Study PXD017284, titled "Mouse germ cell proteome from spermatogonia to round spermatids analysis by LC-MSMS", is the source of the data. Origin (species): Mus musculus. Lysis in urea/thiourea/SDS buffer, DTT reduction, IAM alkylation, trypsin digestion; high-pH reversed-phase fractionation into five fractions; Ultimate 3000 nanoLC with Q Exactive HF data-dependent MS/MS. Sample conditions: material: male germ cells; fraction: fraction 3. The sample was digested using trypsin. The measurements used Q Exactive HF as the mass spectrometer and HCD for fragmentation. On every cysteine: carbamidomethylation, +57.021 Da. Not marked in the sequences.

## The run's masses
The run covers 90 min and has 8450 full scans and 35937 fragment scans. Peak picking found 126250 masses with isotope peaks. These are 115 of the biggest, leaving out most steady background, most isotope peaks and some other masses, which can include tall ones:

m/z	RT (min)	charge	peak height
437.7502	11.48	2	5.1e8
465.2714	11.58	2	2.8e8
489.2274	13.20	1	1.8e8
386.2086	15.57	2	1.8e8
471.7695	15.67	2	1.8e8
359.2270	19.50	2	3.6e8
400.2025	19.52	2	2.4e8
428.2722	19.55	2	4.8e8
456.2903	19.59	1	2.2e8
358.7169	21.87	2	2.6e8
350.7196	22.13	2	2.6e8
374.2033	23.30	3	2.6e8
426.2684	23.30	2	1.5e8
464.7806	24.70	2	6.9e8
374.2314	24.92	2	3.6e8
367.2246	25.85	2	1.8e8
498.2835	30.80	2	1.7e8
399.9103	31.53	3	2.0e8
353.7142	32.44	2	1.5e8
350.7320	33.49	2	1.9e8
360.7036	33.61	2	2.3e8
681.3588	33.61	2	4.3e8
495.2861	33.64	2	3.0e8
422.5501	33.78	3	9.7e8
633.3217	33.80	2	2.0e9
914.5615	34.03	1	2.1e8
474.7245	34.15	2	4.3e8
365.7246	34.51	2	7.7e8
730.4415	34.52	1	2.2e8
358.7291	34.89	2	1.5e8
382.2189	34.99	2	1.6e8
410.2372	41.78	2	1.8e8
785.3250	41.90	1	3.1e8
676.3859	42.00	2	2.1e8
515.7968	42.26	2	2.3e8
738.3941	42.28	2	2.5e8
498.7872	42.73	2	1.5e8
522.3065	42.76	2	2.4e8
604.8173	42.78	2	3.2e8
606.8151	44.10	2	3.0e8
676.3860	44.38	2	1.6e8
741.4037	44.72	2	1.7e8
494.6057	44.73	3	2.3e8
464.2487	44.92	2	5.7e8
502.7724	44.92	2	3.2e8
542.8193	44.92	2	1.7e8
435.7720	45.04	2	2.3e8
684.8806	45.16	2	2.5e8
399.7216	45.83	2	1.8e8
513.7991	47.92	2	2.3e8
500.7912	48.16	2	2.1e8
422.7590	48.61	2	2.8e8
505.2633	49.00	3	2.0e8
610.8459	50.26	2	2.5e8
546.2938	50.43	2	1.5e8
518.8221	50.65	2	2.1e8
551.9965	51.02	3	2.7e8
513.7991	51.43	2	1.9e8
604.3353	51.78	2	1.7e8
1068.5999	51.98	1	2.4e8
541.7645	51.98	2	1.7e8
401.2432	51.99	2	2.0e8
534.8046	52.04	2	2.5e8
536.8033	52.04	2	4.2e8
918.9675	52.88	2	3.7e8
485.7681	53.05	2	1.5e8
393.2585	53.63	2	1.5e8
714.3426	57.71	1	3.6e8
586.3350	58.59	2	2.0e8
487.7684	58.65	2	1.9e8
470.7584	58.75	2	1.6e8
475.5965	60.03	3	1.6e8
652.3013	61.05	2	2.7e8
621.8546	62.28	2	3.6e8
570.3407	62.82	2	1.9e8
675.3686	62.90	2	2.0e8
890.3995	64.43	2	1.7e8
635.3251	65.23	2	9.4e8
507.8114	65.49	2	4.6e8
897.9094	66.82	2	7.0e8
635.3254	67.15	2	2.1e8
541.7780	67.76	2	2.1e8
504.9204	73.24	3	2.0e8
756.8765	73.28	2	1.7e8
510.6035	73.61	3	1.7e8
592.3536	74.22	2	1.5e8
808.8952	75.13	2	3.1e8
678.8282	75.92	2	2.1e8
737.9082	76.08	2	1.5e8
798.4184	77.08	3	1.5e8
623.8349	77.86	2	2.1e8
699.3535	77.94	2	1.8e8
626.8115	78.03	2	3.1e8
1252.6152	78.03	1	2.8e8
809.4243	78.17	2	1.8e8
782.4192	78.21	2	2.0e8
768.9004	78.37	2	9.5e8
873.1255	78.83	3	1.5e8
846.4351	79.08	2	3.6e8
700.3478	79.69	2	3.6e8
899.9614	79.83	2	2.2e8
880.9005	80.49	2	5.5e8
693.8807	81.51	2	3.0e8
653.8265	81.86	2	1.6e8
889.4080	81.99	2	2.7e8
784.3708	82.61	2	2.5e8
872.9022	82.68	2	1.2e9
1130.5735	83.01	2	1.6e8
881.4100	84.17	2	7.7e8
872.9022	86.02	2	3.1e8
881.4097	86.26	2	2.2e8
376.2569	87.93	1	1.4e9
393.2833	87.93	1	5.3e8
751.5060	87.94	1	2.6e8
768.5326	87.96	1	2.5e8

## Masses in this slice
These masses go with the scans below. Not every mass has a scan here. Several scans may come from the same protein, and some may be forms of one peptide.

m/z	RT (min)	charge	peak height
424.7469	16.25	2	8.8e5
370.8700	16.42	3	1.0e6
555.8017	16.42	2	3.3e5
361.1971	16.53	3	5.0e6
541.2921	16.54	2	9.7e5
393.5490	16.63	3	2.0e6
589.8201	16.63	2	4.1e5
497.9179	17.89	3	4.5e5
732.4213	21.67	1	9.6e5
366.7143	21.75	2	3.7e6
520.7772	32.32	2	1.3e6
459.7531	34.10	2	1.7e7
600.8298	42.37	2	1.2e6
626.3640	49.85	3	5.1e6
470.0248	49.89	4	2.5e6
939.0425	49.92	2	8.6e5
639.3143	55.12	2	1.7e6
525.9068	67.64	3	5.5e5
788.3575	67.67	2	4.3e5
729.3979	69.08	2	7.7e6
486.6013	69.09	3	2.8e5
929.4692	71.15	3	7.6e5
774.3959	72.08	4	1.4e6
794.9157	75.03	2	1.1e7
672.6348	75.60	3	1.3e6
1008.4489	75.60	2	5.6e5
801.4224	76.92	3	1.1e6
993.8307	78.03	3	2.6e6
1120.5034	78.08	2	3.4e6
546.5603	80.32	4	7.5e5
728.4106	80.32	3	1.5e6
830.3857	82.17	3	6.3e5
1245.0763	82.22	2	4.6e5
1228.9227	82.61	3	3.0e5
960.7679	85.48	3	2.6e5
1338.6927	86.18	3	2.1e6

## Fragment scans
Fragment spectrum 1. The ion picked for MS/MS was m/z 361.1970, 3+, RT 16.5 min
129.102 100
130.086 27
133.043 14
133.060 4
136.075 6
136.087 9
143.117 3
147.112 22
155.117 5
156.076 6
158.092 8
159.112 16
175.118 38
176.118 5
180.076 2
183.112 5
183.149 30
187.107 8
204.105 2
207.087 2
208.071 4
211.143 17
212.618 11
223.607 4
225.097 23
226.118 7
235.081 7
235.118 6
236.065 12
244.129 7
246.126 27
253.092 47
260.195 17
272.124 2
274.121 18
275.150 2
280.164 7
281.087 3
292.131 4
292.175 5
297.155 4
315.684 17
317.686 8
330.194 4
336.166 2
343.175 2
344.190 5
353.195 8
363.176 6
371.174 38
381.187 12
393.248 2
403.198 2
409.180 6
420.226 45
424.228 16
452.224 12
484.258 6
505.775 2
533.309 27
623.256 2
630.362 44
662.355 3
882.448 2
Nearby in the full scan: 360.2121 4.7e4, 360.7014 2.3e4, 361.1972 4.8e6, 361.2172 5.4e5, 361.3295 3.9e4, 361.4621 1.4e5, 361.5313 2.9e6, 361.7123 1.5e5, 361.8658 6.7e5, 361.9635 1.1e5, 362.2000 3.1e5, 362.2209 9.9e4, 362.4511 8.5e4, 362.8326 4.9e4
Peptide matches:
* AKDHPICLK (99%)
Source protein: Meiosis 1 arrest protein (M1ap, Q9Z0E1)
Explained peaks:
ion	m/z
y1	147.112
y2	260.195
y3	420.226
y4	533.309
y5	630.362
y5²⁺	315.684
y7	882.448
y8²⁺	505.775
b4	452.224
b6	662.355
y1-H2O	129.102
y1-NH3	130.086
y3-NH3	403.198
b2-NH3	183.112
b3-H2O	297.155
a4	424.228
int(PIC)	371.174
int(KDH)	381.187
int(PICL)	484.258
imm. C(cam)	133.043

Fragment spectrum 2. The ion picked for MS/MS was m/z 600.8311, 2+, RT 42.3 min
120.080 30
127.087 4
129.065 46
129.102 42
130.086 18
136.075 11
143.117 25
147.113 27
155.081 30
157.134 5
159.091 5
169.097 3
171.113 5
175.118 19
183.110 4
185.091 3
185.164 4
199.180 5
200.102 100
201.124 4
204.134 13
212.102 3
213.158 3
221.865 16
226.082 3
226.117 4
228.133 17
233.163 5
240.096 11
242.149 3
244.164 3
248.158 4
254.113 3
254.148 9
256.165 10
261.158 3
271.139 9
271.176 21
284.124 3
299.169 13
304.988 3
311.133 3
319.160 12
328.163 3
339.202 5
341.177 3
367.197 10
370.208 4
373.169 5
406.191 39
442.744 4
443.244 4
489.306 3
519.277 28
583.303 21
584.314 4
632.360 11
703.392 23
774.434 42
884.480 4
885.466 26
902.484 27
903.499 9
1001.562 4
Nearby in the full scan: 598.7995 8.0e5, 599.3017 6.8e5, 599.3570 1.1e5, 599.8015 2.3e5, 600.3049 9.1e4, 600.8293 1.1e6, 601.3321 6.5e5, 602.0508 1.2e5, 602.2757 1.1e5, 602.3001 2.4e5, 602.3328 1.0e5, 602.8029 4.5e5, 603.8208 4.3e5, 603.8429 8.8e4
Peptide matches: no confident match

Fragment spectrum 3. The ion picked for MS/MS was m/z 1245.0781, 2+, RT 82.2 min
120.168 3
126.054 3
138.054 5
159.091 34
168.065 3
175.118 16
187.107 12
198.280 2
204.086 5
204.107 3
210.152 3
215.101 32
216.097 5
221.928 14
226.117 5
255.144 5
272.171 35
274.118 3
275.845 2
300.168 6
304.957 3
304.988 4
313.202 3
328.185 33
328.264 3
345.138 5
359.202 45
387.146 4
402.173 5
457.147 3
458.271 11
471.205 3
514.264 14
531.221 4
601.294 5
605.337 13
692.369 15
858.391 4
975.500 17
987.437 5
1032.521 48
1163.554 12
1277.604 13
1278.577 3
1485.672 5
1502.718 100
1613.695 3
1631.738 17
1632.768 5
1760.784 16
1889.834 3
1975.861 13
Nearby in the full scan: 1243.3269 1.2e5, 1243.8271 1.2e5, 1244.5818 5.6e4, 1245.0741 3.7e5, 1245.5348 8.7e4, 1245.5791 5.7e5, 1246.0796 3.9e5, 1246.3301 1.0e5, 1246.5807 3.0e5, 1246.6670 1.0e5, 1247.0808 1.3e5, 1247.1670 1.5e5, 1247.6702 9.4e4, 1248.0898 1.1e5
Peptide matches:
* DVIWSQEEPQNMGPWSFVSPR (99%)
Source protein: 2-oxoadipate dehydrogenase complex component E1 (Dhtkd1, A2ATU0)
Explained peaks:
ion	m/z
y1	175.118
y2	272.171
y3	359.202
y4	458.271
y5	605.337
y6	692.369
y8	975.500
y9	1032.521
y10	1163.554
y11	1277.604
y13	1502.718
y15	1760.784
b2	215.101
b3	328.185
b4	514.264
b5	601.294
b7	858.391
b8	987.437
y2-NH3	255.144
a2	187.107
int(SQ)	216.097
int(PQ)	226.117
int(WS)	274.118
int(IW)	300.168
int(SQE)	345.138
int(QEE)	387.146
int(WSQ)	402.173
imm. W	159.091

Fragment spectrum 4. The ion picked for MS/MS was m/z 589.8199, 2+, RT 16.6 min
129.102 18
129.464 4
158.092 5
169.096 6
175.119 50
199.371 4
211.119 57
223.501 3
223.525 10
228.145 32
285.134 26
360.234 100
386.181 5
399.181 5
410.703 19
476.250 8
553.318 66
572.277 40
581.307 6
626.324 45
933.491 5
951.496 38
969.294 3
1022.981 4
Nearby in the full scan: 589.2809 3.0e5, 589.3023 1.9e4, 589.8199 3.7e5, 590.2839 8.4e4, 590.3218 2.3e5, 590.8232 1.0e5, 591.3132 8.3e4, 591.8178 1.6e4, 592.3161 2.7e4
Peptide matches:
* ARPSVDHGLAR (99%)
Source protein: 2-oxoadipate dehydrogenase complex component E1 (Dhtkd1, A2ATU0)
Explained peaks:
ion	m/z
y1	175.119
y5	553.318
y9	951.496
y9²⁺	476.250
b2	228.145
b6	626.324
b8²⁺	410.703
b9	933.491
y1-NH3	158.092
b2-NH3	211.119
p-NH3²⁺	581.307

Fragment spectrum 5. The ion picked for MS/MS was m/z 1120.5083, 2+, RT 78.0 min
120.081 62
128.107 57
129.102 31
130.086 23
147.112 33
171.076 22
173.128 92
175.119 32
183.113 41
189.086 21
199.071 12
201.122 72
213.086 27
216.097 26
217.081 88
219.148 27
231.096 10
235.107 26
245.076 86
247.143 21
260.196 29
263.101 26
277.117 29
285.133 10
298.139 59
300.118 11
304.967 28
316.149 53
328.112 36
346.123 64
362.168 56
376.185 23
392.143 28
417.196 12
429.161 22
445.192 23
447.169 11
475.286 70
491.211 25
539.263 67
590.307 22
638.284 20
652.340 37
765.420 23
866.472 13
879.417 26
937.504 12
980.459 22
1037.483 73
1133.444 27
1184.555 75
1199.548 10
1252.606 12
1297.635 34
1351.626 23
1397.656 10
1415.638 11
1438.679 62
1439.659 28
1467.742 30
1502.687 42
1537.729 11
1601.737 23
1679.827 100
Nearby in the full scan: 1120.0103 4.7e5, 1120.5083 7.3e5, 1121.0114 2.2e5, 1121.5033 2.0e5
Peptide matches:
* VFDFEVSSEDM[Oxidation]ATLLSYNR via the M+1 peak (98%)
Source protein: Aldo-keto reductase family 1 member B1 (Akr1b1, P45376)
Explained peaks:
ion	m/z
y1	175.119
y4	539.263
y5	652.340
y6	765.420
y7	866.472
y8	937.504
y12	1415.638
y13	1502.687
y14	1601.737
b2	247.143
b3	362.168
b5	638.284
y12-H2O	1397.656
y13-CH4SO	1438.679
a2	219.148
int(EVS-H2O)	298.139
int(EVS)	316.149
int(FEV)	376.185
int(DFE)	392.143
int(DFEV)	491.211
imm. F	120.081

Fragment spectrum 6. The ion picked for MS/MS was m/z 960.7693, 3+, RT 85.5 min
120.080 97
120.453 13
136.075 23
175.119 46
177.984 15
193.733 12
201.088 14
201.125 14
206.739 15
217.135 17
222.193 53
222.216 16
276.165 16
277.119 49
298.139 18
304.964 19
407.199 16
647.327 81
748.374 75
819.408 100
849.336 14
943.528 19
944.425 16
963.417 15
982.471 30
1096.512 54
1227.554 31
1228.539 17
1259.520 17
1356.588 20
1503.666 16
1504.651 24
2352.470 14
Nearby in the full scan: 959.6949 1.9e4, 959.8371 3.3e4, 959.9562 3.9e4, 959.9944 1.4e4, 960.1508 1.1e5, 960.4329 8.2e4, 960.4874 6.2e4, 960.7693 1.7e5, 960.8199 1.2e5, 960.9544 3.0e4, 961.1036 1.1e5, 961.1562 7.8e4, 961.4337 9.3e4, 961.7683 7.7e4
Peptide matches:
* ADGQGSTTMLVDTVFEMNYATGQWTR via the M+1 peak (90%)
Source protein: Negative elongation factor A (Nelfa, Q8BG30)
Explained peaks:
ion	m/z
y1	175.119
y2	276.165
y5	647.327
y6	748.374
y7	819.408
y8	982.471
y9	1096.512
y10	1227.554
y11	1356.588
y12	1503.666
b9	849.336
b10-H2O	944.425
int(TV)	201.125
int(FE)	277.119
imm. F	120.080
imm. Y	136.075

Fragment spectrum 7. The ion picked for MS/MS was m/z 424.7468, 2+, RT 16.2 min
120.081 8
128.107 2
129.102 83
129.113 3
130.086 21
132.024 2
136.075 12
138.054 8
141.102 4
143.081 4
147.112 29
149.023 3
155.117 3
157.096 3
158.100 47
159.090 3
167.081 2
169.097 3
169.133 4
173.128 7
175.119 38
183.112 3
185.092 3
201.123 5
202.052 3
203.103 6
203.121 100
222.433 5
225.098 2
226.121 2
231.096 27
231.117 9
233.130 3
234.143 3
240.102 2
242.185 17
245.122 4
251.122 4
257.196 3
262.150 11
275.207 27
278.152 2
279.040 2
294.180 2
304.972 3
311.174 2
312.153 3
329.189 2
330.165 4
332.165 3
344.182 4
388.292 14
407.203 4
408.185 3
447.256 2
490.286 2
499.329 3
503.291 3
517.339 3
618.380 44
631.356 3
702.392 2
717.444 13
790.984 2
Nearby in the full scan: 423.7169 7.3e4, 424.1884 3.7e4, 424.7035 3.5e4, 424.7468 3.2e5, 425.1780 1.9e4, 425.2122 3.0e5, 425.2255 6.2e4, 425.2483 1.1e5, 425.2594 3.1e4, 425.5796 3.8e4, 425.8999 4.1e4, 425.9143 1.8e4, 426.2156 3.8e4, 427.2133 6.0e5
Peptide matches:
* MVTEIKK (99%)
Source protein: GMP synthase [glutamine-hydrolyzing] (Gmps, Q3THK7)
Explained peaks:
ion	m/z
y1	147.112
y2	275.207
y3	388.292
y4	517.339
y5	618.380
y6	717.444
b2	231.117
b3	332.165
b6	702.392
y1-H2O	129.102
y1-NH3	130.086
y2-H2O	257.196
y4-H2O	499.329
a2	203.121
int(VT-CO)	173.128
int(VT-H2O)	183.112
int(VT)	201.123
int(TE-CO)	203.103
int(TE)	231.096
int(IK)	242.185
int(VTE)	330.165
int(TEI)	344.182

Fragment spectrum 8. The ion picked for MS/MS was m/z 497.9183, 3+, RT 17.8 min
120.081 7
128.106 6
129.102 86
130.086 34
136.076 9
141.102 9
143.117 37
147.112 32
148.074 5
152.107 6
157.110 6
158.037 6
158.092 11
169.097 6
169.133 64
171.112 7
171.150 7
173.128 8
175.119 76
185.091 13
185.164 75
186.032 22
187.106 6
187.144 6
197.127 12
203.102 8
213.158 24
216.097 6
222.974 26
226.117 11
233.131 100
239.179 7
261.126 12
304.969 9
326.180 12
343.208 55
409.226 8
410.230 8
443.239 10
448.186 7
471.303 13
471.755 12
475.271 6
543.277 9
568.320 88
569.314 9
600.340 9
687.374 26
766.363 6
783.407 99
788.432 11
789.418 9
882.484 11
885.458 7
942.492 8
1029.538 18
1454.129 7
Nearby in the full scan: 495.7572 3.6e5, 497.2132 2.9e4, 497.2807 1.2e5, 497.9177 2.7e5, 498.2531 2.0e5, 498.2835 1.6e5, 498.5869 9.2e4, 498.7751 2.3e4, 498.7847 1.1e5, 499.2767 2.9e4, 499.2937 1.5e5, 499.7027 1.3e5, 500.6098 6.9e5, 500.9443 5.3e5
Peptide matches:
* M[Oxidation]ITTSGPTSEKPAR (99%)
Source protein: Mitogen-activated protein kinase kinase kinase 7 (Map3k7, Q62073)
Explained peaks:
ion	m/z
y1	175.119
y3	343.208
y4	471.303
y5	600.340
y6	687.374
y7	788.432
y8²⁺	443.239
y9	942.492
y9²⁺	471.755
y10	1029.538
b2	261.126
y1-H2O	157.110
y1-NH3	158.092
y3-NH3	326.180
b2-CH4SO	197.127
b6-CH4SO	543.277
a2	233.131

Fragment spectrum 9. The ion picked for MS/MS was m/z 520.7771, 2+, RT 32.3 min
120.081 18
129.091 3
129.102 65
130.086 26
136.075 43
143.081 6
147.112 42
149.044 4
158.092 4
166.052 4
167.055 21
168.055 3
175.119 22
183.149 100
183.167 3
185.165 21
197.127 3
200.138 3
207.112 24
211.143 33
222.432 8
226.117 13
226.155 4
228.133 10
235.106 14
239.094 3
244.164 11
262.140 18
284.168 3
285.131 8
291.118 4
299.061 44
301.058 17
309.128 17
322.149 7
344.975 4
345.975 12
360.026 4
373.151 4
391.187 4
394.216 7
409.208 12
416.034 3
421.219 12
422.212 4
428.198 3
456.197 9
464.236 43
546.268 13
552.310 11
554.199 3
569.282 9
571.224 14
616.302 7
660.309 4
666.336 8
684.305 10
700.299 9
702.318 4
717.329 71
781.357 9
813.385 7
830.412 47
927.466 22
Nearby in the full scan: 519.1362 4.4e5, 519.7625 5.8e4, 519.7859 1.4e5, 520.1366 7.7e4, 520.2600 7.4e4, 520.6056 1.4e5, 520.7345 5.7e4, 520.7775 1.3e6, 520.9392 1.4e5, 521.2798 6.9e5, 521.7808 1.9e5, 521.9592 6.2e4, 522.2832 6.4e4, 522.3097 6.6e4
Peptide matches:
* LPIGNHFDK (99%)
Source protein: NADH dehydrogenase [ubiquinone] 1 alpha subcomplex assembly factor 4 (Ndufaf4, Q9D1H6)
Explained peaks:
ion	m/z
y1	147.112
y2	262.140
y3	409.208
y4	546.268
y5	660.309
y6	717.329
y7	830.412
y8	927.466
y8²⁺	464.236
b2	211.143
y1-H2O	129.102
y1-NH3	130.086
y5-NH3²⁺	322.149
y6-NH3	700.299
y7-NH3	813.385
a2	183.149
int(HF)	285.131
int(GNH)	309.128
int(IGNH)	422.212
int(GNHF)	456.197
int(PIGNHF)	666.336
imm. F	120.081

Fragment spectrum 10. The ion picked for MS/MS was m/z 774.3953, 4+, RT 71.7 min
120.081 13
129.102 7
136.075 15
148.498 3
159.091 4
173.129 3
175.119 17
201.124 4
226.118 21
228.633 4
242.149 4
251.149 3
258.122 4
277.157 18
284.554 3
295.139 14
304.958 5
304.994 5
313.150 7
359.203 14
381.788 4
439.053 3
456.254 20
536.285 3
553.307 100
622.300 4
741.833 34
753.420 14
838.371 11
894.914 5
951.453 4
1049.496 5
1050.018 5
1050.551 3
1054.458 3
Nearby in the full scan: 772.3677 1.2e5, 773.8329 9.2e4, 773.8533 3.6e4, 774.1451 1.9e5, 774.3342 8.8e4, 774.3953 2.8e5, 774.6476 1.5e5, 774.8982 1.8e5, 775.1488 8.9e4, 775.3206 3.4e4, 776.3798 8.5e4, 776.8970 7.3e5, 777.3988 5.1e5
Peptide matches:
* AWLHNSETDQENIHLLLTPQSLPPPSR via the M+1 peak (90%)
Source protein: Meiosis 1 arrest protein (M1ap, Q9Z0E1)
Explained peaks:
ion	m/z
y1	175.119
y3	359.203
y4	456.254
y4²⁺	228.633
y5	553.307
y5²⁺	277.157
y7	753.420
b2	258.122
b5	622.300
b7	838.371
b9	1054.458
b15²⁺	894.914
b16²⁺	951.453
y5-NH3	536.285
b18-NH3²⁺	1050.018
int(SL-CO)	173.129
int(SL)	201.124
int(PQ)	226.118
int(LH)	251.149
int(PQS-H2O)	295.139
int(PQS)	313.150
imm. W	159.091

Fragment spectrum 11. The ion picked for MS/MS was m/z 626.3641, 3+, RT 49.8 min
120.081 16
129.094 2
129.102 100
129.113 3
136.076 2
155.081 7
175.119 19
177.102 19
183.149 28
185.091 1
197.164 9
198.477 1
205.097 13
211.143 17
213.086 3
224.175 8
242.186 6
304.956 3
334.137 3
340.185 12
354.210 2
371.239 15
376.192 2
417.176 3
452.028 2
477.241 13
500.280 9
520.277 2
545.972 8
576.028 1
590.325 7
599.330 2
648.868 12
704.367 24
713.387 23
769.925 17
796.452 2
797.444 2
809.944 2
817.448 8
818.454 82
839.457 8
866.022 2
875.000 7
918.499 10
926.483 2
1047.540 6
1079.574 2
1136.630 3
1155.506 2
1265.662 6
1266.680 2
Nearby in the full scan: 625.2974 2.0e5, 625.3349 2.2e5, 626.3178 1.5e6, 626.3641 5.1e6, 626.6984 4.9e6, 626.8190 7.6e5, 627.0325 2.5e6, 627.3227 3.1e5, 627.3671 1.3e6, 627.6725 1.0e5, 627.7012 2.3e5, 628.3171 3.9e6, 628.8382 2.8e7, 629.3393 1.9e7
Peptide matches:
* KLPLEVTTRPIEEPVR (99%)
Source protein: ATPase MORC2A (Morc2a, Q69ZX6)
Explained peaks:
ion	m/z
y1	175.119
y3	371.239
y4	500.280
y7	839.457
y10²⁺	599.330
y11²⁺	648.868
y12²⁺	713.387
y13²⁺	769.925
y14²⁺	818.454
y14³⁺	545.972
y15²⁺	875.000
b2	242.186
y3-NH3	354.210
y9-NH3	1079.574
y10-H2O²⁺	590.325
y14-NH3²⁺	809.944
b2-H2O	224.175
int(PLE)	340.185
imm. R	129.113
Likely co-fragmented peptide: GFETINITSNR, charge 2, m/z 626.32; its peaks: b2 205.097, b3 334.137, y3 376.192, y4 477.241, y6 704.367, y7 817.448, y8 918.499, y9 1047.540

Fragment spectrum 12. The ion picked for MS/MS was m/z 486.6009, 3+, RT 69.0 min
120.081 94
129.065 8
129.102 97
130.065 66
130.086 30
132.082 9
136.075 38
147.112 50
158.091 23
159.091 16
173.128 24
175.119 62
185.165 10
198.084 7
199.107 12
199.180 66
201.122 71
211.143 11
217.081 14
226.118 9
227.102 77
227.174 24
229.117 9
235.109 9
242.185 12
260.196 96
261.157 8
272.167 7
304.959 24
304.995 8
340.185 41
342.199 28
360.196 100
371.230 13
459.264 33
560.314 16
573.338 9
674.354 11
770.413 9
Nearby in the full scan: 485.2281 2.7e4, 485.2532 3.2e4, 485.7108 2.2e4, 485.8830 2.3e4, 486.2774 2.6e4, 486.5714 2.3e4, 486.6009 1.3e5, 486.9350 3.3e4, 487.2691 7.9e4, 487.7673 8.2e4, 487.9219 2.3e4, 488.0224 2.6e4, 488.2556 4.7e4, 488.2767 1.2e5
Peptide matches:
* LLDISELNTVGAGR (99%)
Source protein: Negative elongation factor A (Nelfa, Q8BG30)
Explained peaks:
ion	m/z
y1	175.119
y4	360.196
y5	459.264
y6	560.314
y7	674.354
b2	227.174
b3	342.199
y1-NH3	158.091
y8-NH3	770.413
a2	199.180

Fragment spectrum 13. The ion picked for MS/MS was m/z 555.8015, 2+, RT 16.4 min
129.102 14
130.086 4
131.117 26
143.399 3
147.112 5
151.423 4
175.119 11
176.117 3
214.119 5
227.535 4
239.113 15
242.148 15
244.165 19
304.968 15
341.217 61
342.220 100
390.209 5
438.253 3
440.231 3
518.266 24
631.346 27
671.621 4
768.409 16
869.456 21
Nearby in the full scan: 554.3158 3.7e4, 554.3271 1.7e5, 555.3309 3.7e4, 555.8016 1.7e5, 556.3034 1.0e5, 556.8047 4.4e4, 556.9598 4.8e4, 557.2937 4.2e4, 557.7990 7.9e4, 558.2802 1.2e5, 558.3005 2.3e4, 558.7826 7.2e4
Peptide matches:
* LQTHLQSQR (99%)
Source protein: Peregrin (Brpf1, B2RRD7)
Explained peaks:
ion	m/z
y1	175.119
y3	390.209
y4	518.266
y5	631.346
y6	768.409
y7	869.456
b2	242.148

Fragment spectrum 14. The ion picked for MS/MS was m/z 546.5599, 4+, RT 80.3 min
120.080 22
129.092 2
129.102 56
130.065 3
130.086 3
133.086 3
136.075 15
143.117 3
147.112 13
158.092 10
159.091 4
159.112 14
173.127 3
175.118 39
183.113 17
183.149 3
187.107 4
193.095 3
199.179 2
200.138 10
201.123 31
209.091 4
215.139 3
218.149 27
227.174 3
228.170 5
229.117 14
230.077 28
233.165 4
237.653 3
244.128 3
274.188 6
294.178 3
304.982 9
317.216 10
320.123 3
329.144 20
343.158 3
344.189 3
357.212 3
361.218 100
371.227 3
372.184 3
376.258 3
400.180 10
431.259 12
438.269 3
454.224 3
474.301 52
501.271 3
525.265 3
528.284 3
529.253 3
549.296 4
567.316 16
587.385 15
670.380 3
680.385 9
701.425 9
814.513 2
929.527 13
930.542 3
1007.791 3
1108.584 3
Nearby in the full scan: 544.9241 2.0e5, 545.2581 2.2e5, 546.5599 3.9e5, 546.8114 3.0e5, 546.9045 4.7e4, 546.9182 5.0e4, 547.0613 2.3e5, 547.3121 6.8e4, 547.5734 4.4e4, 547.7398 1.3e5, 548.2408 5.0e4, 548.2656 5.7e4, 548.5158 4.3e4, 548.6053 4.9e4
Peptide matches:
* EVVKELEEGLKDINLLSVR (99%)
Source protein: Meiosis 1 arrest protein (M1ap, Q9Z0E1)
Explained peaks:
ion	m/z
y1	175.118
y2	274.188
y3	361.218
y4	474.301
y4²⁺	237.653
y5	587.385
y6	701.425
y7	814.513
y8	929.527
b2	229.117
b18³⁺	670.380
y1-NH3	158.092
y3-NH3	344.189
b4-H2O	438.269
b5-H2O	567.316
b6-H2O	680.385
b10-H2O	1108.584
a2	201.123
int(SV-CO)	159.112
int(SV)	187.107
int(LL-CO)	199.179
int(LL)	227.174
int(VK)	228.170
int(KD)	244.128
int(DIN)	343.158
int(VKE)	357.212
int(KEL)	371.227

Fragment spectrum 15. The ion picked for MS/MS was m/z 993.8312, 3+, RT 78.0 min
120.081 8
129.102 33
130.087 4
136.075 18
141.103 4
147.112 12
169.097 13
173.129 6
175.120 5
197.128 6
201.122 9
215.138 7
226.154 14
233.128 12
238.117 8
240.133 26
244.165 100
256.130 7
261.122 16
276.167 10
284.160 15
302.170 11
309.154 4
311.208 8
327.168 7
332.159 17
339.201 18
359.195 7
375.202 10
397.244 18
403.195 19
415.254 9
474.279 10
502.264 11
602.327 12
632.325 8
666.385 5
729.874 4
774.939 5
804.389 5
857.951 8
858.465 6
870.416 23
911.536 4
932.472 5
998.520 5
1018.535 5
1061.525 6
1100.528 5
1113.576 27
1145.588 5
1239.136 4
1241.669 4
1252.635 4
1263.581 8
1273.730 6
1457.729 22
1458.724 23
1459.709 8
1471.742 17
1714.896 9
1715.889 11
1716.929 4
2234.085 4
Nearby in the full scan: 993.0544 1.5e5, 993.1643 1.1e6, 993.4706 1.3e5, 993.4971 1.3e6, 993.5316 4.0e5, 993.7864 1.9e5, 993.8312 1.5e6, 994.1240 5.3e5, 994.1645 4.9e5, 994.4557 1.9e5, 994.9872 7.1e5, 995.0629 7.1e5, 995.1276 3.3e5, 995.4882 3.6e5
Peptide matches:
* YPAAVSTLEEMAPGTAFKPVIGDSSVDPK via the M+2 peak (99%)
Source protein: 2-oxoadipate dehydrogenase complex component E1 (Dhtkd1, A2ATU0)
Explained peaks:
ion	m/z
y1	147.112
y2	244.165
y3	359.195
y6	632.325
y11	1113.576
y12	1241.669
y17	1714.896
y17²⁺	857.951
b2	261.122
b3	332.159
b4	403.195
b5	502.264
b9	932.472
b12	1263.581
y1-H2O	129.102
y1-NH3	130.087
y2-H2O	226.154
y10-H2O	998.520
a2	233.128
a4	375.202
int(PA-CO)	141.103
int(PA)	169.097
int(PV)	197.128
int(TL)	215.138
int(PGT-H2O)	238.117
int(PAA)	240.133
int(PGT)	256.130
int(FK)	276.167
int(STL-H2O)	284.160
int(STL)	302.170
int(APGT)	327.168
int(PAAV)	339.201
int(PGTAFK)	602.327
imm. F	120.081
imm. Y	136.075
y17 M+1	1715.889

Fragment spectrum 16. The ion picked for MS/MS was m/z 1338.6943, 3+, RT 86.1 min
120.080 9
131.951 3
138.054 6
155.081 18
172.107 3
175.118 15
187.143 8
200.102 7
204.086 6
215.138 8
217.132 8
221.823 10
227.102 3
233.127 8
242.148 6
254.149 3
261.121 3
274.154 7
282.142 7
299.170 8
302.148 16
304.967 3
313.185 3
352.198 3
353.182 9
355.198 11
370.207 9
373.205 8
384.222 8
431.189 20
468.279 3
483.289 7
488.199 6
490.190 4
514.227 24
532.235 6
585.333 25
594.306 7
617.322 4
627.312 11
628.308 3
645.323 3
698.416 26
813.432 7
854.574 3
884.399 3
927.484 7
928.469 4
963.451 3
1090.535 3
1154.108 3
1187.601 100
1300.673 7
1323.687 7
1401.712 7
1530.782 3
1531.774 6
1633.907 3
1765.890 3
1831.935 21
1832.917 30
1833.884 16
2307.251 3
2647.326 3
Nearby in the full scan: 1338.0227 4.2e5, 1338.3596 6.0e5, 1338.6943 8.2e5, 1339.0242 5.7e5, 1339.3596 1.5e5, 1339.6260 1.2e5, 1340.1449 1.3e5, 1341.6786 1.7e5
Peptide matches:
* QAVALPEPSTSDGLPIEPDTTATSPSHETIDLLVQILR via the M+2 peak (60%)
* something else (40%)
Source protein: ATPase MORC2A (Morc2a, Q69ZX6), if the peptide is right
Explained peaks:
ion	m/z
y1	175.118
y7	854.574
y14	1633.907
y21²⁺	1154.108
y24²⁺	1323.687
b2	200.102
b3	299.170
b4	370.207
b5	483.289
b3-NH3	282.142
b4-H2O	352.198
b4-NH3	353.182
a2	172.107

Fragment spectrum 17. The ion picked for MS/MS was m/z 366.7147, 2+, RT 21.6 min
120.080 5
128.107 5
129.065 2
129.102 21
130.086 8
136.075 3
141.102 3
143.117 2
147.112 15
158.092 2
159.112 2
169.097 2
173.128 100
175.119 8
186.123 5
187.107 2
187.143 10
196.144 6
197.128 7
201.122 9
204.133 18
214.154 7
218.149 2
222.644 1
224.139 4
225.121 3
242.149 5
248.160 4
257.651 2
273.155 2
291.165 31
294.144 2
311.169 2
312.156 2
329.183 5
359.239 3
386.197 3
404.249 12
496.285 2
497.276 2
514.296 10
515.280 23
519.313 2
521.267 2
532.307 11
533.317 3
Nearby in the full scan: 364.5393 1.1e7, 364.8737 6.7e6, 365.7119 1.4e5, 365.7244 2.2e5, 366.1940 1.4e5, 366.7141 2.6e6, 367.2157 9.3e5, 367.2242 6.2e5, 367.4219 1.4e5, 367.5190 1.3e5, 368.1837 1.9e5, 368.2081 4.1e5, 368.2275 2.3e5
Peptide matches:
* SLQLSGK (99%)
Source protein: BOS complex subunit NOMO1 (Nomo1, Q6GQT9)
Explained peaks:
ion	m/z
y1	147.112
y2	204.133
y3	291.165
y4	404.249
y5	532.307
b2	201.122
b3	329.183
y1-H2O	129.102
y1-NH3	130.086
y2-H2O	186.123
y2-NH3	187.107
y3-H2O	273.155
y5-H2O	514.296
y5-NH3	515.280
y5-H2O²⁺	257.651
b3-H2O	311.169
b3-NH3	312.156
a2	173.128
int(LQ-CO)	214.154
int(LQ)	242.149

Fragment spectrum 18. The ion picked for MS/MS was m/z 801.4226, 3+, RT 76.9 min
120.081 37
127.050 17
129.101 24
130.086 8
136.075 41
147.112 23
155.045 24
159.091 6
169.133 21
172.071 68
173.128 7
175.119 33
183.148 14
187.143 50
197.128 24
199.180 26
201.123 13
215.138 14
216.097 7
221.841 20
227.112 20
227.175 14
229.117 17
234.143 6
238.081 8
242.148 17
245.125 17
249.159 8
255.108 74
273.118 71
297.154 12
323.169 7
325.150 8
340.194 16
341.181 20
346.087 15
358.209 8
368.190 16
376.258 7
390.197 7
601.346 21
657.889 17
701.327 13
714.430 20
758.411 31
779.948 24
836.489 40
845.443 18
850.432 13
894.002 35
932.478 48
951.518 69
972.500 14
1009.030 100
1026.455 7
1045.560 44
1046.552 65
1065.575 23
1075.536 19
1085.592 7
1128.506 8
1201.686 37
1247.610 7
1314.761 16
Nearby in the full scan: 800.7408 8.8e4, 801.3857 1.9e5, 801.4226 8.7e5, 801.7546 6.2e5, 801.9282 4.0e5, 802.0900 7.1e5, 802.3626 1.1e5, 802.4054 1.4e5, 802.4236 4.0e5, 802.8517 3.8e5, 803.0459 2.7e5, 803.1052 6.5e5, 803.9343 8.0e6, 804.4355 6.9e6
Peptide matches: no reliable match

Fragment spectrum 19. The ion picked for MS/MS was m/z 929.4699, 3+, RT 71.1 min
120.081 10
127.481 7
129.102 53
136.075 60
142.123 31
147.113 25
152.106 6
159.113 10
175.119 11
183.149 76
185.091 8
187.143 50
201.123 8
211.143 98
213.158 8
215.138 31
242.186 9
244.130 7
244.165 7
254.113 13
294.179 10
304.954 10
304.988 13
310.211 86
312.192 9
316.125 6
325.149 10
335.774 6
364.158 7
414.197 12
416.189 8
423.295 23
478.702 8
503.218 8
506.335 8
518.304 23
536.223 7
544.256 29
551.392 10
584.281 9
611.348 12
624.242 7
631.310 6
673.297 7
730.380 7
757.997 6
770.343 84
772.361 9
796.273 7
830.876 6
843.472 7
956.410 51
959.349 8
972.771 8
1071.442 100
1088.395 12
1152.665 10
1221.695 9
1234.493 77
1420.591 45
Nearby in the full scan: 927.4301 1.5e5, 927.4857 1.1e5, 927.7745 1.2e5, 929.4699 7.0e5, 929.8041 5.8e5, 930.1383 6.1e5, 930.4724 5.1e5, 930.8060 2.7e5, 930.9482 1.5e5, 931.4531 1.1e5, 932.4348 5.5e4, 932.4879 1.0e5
Peptide matches:
* LTPLVLKPFGNSVSVYN[Deamidated]GEPEHMEK (90%)
Source protein: Delta(14)-sterol reductase LBR (Lbr, Q3U9G9)
Explained peaks:
ion	m/z
y1	147.113
y4	544.256
y5	673.297
y6	770.343
y8	956.410
y8²⁺	478.702
y9	1071.442
y9²⁺	536.223
y10	1234.493
y12	1420.591
b2	215.138
b3	312.192
y1-H2O	129.102
b3-H2O	294.179
b5-H2O	506.335
a2	187.143
int(PL-CO)	183.149
int(PL)	211.143
int(LV)	213.158
int(LK)	242.186
int(PLV)	310.211
int(PEH)	364.158
int(PFGN)	416.189
int(PLVL)	423.295
int(PLVLK)	551.392
int(PEHME)	624.242
imm. F	120.081
imm. Y	136.075

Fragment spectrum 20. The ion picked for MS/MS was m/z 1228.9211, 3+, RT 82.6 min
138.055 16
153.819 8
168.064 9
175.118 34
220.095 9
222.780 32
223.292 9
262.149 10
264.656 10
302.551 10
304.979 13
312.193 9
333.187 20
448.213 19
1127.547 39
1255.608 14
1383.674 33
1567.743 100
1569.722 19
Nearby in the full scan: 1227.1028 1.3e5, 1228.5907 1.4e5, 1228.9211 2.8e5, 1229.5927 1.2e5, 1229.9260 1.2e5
Peptide matches:
* MEGVAN[Deamidated]GVAVGQQSTGLSDISAQVQQYQQFLDASR via the M+1 peak (50%)
* something else (50%)
Source protein: MHC class II regulatory factor RFX1 (Rfx1, P48377), if the peptide is right
Explained peaks:
ion	m/z
y1	175.118
y2	262.149
y3	333.187
y4	448.213
y9	1127.547
y10	1255.608
y11	1383.674

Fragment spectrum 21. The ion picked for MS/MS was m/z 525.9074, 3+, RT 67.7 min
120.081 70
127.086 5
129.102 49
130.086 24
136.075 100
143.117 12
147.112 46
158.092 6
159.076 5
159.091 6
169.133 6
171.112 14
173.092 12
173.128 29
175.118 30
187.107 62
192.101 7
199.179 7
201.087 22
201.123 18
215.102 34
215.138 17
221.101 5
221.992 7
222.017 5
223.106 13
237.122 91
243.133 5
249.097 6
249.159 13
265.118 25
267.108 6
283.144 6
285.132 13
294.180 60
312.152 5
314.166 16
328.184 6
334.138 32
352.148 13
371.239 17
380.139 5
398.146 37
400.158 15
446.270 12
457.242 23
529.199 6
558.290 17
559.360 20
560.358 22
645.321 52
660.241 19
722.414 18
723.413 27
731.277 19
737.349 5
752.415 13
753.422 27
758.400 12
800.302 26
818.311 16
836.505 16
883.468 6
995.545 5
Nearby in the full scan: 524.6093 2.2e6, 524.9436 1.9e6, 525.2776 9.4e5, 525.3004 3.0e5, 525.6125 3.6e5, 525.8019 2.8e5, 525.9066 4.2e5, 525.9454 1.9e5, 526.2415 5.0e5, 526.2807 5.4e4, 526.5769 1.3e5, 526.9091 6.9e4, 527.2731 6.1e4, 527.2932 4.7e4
Peptide matches:
* MEHFDASLSTYFK (99%)
Source protein: Very long chain fatty acid elongase 5 (Elovl5, Q8BHI7)
Explained peaks:
ion	m/z
y1	147.112
y2	294.180
y3	457.242
y4	558.290
y5	645.321
y6	758.400
b3	398.146
b5	660.241
b6	731.277
b7	818.311
y1-H2O	129.102
y1-NH3	130.086
b3-H2O	380.139
b7-H2O	800.302
int(AS)	159.076
int(SL-CO)	173.128
int(SL)	201.123
int(TY-CO)	237.122
int(EH-H2O)	249.097
int(TY)	265.118
int(EH)	267.108
int(HF)	285.132
int(FDA)	334.138
int(STY)	352.148
int(HFD)	400.158
int(EHFD)	529.199
imm. F	120.081
imm. Y	136.075

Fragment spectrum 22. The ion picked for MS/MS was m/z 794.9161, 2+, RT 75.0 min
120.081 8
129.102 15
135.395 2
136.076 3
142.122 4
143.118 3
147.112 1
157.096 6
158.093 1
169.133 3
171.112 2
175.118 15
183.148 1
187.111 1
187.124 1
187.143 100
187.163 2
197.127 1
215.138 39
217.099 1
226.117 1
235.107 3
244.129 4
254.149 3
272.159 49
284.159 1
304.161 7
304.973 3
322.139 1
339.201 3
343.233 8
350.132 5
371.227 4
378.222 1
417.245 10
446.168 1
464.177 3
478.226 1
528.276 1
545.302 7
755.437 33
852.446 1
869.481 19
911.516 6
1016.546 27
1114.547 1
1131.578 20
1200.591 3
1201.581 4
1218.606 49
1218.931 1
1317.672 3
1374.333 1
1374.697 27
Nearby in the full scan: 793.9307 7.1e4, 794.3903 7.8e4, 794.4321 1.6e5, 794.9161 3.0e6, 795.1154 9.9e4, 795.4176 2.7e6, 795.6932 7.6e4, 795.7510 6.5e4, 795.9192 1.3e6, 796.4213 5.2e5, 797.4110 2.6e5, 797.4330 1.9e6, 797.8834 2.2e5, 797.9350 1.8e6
Peptide matches:
* TIGVSN[Deamidated]FNPLQIER (99%)
Source protein: Aldo-keto reductase family 1 member B1 (Akr1b1, P45376)
Explained peaks:
ion	m/z
y1	175.118
y2	304.161
y3	417.245
y4	545.302
y6	755.437
y7	869.481
y8	1016.546
y9	1131.578
y10	1218.606
y11	1317.672
y12	1374.697
b2	215.138
b3	272.159
b4	371.227
y1-NH3	158.093
y4-NH3	528.276
y9-NH3	1114.547
y10-H2O	1200.591
y10-NH3	1201.581
b2-H2O	197.127
b3-H2O	254.149
a2	187.143
a4	343.233
int(GV-CO)	129.102
int(IG-CO)	143.118
int(GV)	157.096
int(IG)	171.112
int(GVS-H2O)	226.117
int(GVS)	244.129
int(PLQ)	339.201
int(SN[Deamidated]F)	350.132
int(SN[Deamidated]FN)	464.177
imm. F	120.081

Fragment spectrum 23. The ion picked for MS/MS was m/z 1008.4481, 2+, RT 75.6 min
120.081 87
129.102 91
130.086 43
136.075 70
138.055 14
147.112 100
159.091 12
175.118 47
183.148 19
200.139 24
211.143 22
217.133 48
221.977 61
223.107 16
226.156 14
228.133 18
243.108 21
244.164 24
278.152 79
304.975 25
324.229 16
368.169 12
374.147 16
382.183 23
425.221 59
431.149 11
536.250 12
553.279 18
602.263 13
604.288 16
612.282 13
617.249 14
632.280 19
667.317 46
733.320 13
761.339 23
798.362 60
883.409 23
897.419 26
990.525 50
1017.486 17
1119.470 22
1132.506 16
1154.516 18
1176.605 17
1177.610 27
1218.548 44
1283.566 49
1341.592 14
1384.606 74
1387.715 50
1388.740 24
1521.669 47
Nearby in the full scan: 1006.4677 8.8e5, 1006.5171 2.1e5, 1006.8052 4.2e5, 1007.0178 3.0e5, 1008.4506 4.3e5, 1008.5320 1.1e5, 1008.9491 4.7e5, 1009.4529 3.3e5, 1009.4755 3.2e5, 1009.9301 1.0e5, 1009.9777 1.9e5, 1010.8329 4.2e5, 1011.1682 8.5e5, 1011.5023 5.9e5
Peptide matches:
* YSPFHTEEQVMNQFMK (99%)
Source protein: ATPase MORC2A (Morc2a, Q69ZX6)
Explained peaks:
ion	m/z
y1	147.112
y2	278.152
y3	425.221
y4	553.279
y5	667.317
y6	798.362
y7	897.419
y9	1154.516
y10	1283.566
y11	1384.606
y12	1521.669
y12²⁺	761.339
y14²⁺	883.409
b5	632.280
b6	733.320
b9	1119.470
b10	1218.548
y1-H2O	129.102
y1-NH3	130.086
y4-NH3	536.250
a2	223.107
a5	604.288
int(QV-CO)	200.139
int(QV)	228.133
int(NQ)	243.108
int(MNQ)	374.147
int(PFH)	382.183
imm. F	120.081
imm. Y	136.075

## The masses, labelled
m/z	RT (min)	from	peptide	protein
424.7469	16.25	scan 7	MVTEIKK	Gmps
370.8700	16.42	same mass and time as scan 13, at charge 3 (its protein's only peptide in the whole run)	LQTHLQSQR	Brpf1 (rests on one peptide)
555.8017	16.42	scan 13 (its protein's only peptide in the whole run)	LQTHLQSQR	Brpf1 (rests on one peptide)
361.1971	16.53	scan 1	AKDHPICLK	M1ap
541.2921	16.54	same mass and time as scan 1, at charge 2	AKDHPICLK	M1ap
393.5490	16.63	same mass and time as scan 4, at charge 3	ARPSVDHGLAR	Dhtkd1
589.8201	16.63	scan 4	ARPSVDHGLAR	Dhtkd1
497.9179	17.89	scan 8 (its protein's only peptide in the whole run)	M[Oxidation]ITTSGPTSEKPAR	Map3k7 (rests on one peptide)
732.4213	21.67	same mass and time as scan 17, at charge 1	SLQLSGK	Nomo1
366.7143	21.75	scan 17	SLQLSGK	Nomo1
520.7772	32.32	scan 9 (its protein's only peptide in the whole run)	LPIGNHFDK	Ndufaf4 (rests on one peptide)
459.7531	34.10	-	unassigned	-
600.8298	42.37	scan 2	unassigned	-
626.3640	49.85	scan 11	KLPLEVTTRPIEEPVR	Morc2a
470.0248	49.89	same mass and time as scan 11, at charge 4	KLPLEVTTRPIEEPVR	Morc2a
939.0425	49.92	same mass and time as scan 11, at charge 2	KLPLEVTTRPIEEPVR	Morc2a
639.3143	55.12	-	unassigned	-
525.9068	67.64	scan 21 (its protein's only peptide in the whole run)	MEHFDASLSTYFK	Elovl5 (rests on one peptide)
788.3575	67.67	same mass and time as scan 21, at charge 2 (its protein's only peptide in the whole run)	MEHFDASLSTYFK	Elovl5 (rests on one peptide)
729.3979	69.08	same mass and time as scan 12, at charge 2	LLDISELNTVGAGR	Nelfa
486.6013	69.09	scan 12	LLDISELNTVGAGR	Nelfa
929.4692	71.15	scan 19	LTPLVLKPFGNSVSVYN[Deamidated]GEPEHMEK	Lbr
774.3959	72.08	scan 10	AWLHNSETDQENIHLLLTPQSLPPPSR via the M+1 peak	M1ap
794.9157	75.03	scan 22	TIGVSN[Deamidated]FNPLQIER	Akr1b1
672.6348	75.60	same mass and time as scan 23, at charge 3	YSPFHTEEQVMNQFMK	Morc2a
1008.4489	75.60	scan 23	YSPFHTEEQVMNQFMK	Morc2a
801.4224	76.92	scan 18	unassigned	-
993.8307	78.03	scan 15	YPAAVSTLEEMAPGTAFKPVIGDSSVDPK via the M+2 peak	Dhtkd1
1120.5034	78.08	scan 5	VFDFEVSSEDM[Oxidation]ATLLSYNR via the M+1 peak	Akr1b1
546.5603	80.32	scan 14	EVVKELEEGLKDINLLSVR	M1ap
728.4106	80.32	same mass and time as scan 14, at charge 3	EVVKELEEGLKDINLLSVR	M1ap
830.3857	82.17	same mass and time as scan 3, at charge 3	DVIWSQEEPQNMGPWSFVSPR	Dhtkd1
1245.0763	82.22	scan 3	DVIWSQEEPQNMGPWSFVSPR	Dhtkd1
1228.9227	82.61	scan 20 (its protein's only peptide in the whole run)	MEGVAN[Deamidated]GVAVGQQSTGLSDISAQVQQYQQFLDASR via the M+1 peak (uncertain)	Rfx1, if the peptide is right (rests on one peptide)
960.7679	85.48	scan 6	ADGQGSTTMLVDTVFEMNYATGQWTR via the M+1 peak	Nelfa
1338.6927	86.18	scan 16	QAVALPEPSTSDGLPIEPDTTATSPSHETIDLLVQILR via the M+2 peak (uncertain)	Morc2a, if the peptide is right

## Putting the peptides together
- Scans 1, 10 and 14: 3 peptides of Meiosis 1 arrest protein (M1ap, Q9Z0E1). These scans cover residues 153-171 and 225-260 of its 529 residues.
- Scans 3, 4 and 15: 3 peptides of 2-oxoadipate dehydrogenase complex component E1 (Dhtkd1, A2ATU0). These scans cover residues 49-59, 773-801 and 859-879 of its 921 residues.
- Scans 5 and 22: 2 peptides of Aldo-keto reductase family 1 member B1 (Akr1b1, P45376). These scans cover residues 156-169 and 276-294 of its 316 residues.
- Scans 6 and 12: 2 peptides of Negative elongation factor A (Nelfa, Q8BG30). These scans cover residues 256-269 and 494-519 of its 530 residues.
- Scans 11 and 23: 2 peptides of ATPase MORC2A (Morc2a, Q69ZX6). These scans cover residues 175-190 and 592-607 of its 1030 residues. Scan 16 may belong here too.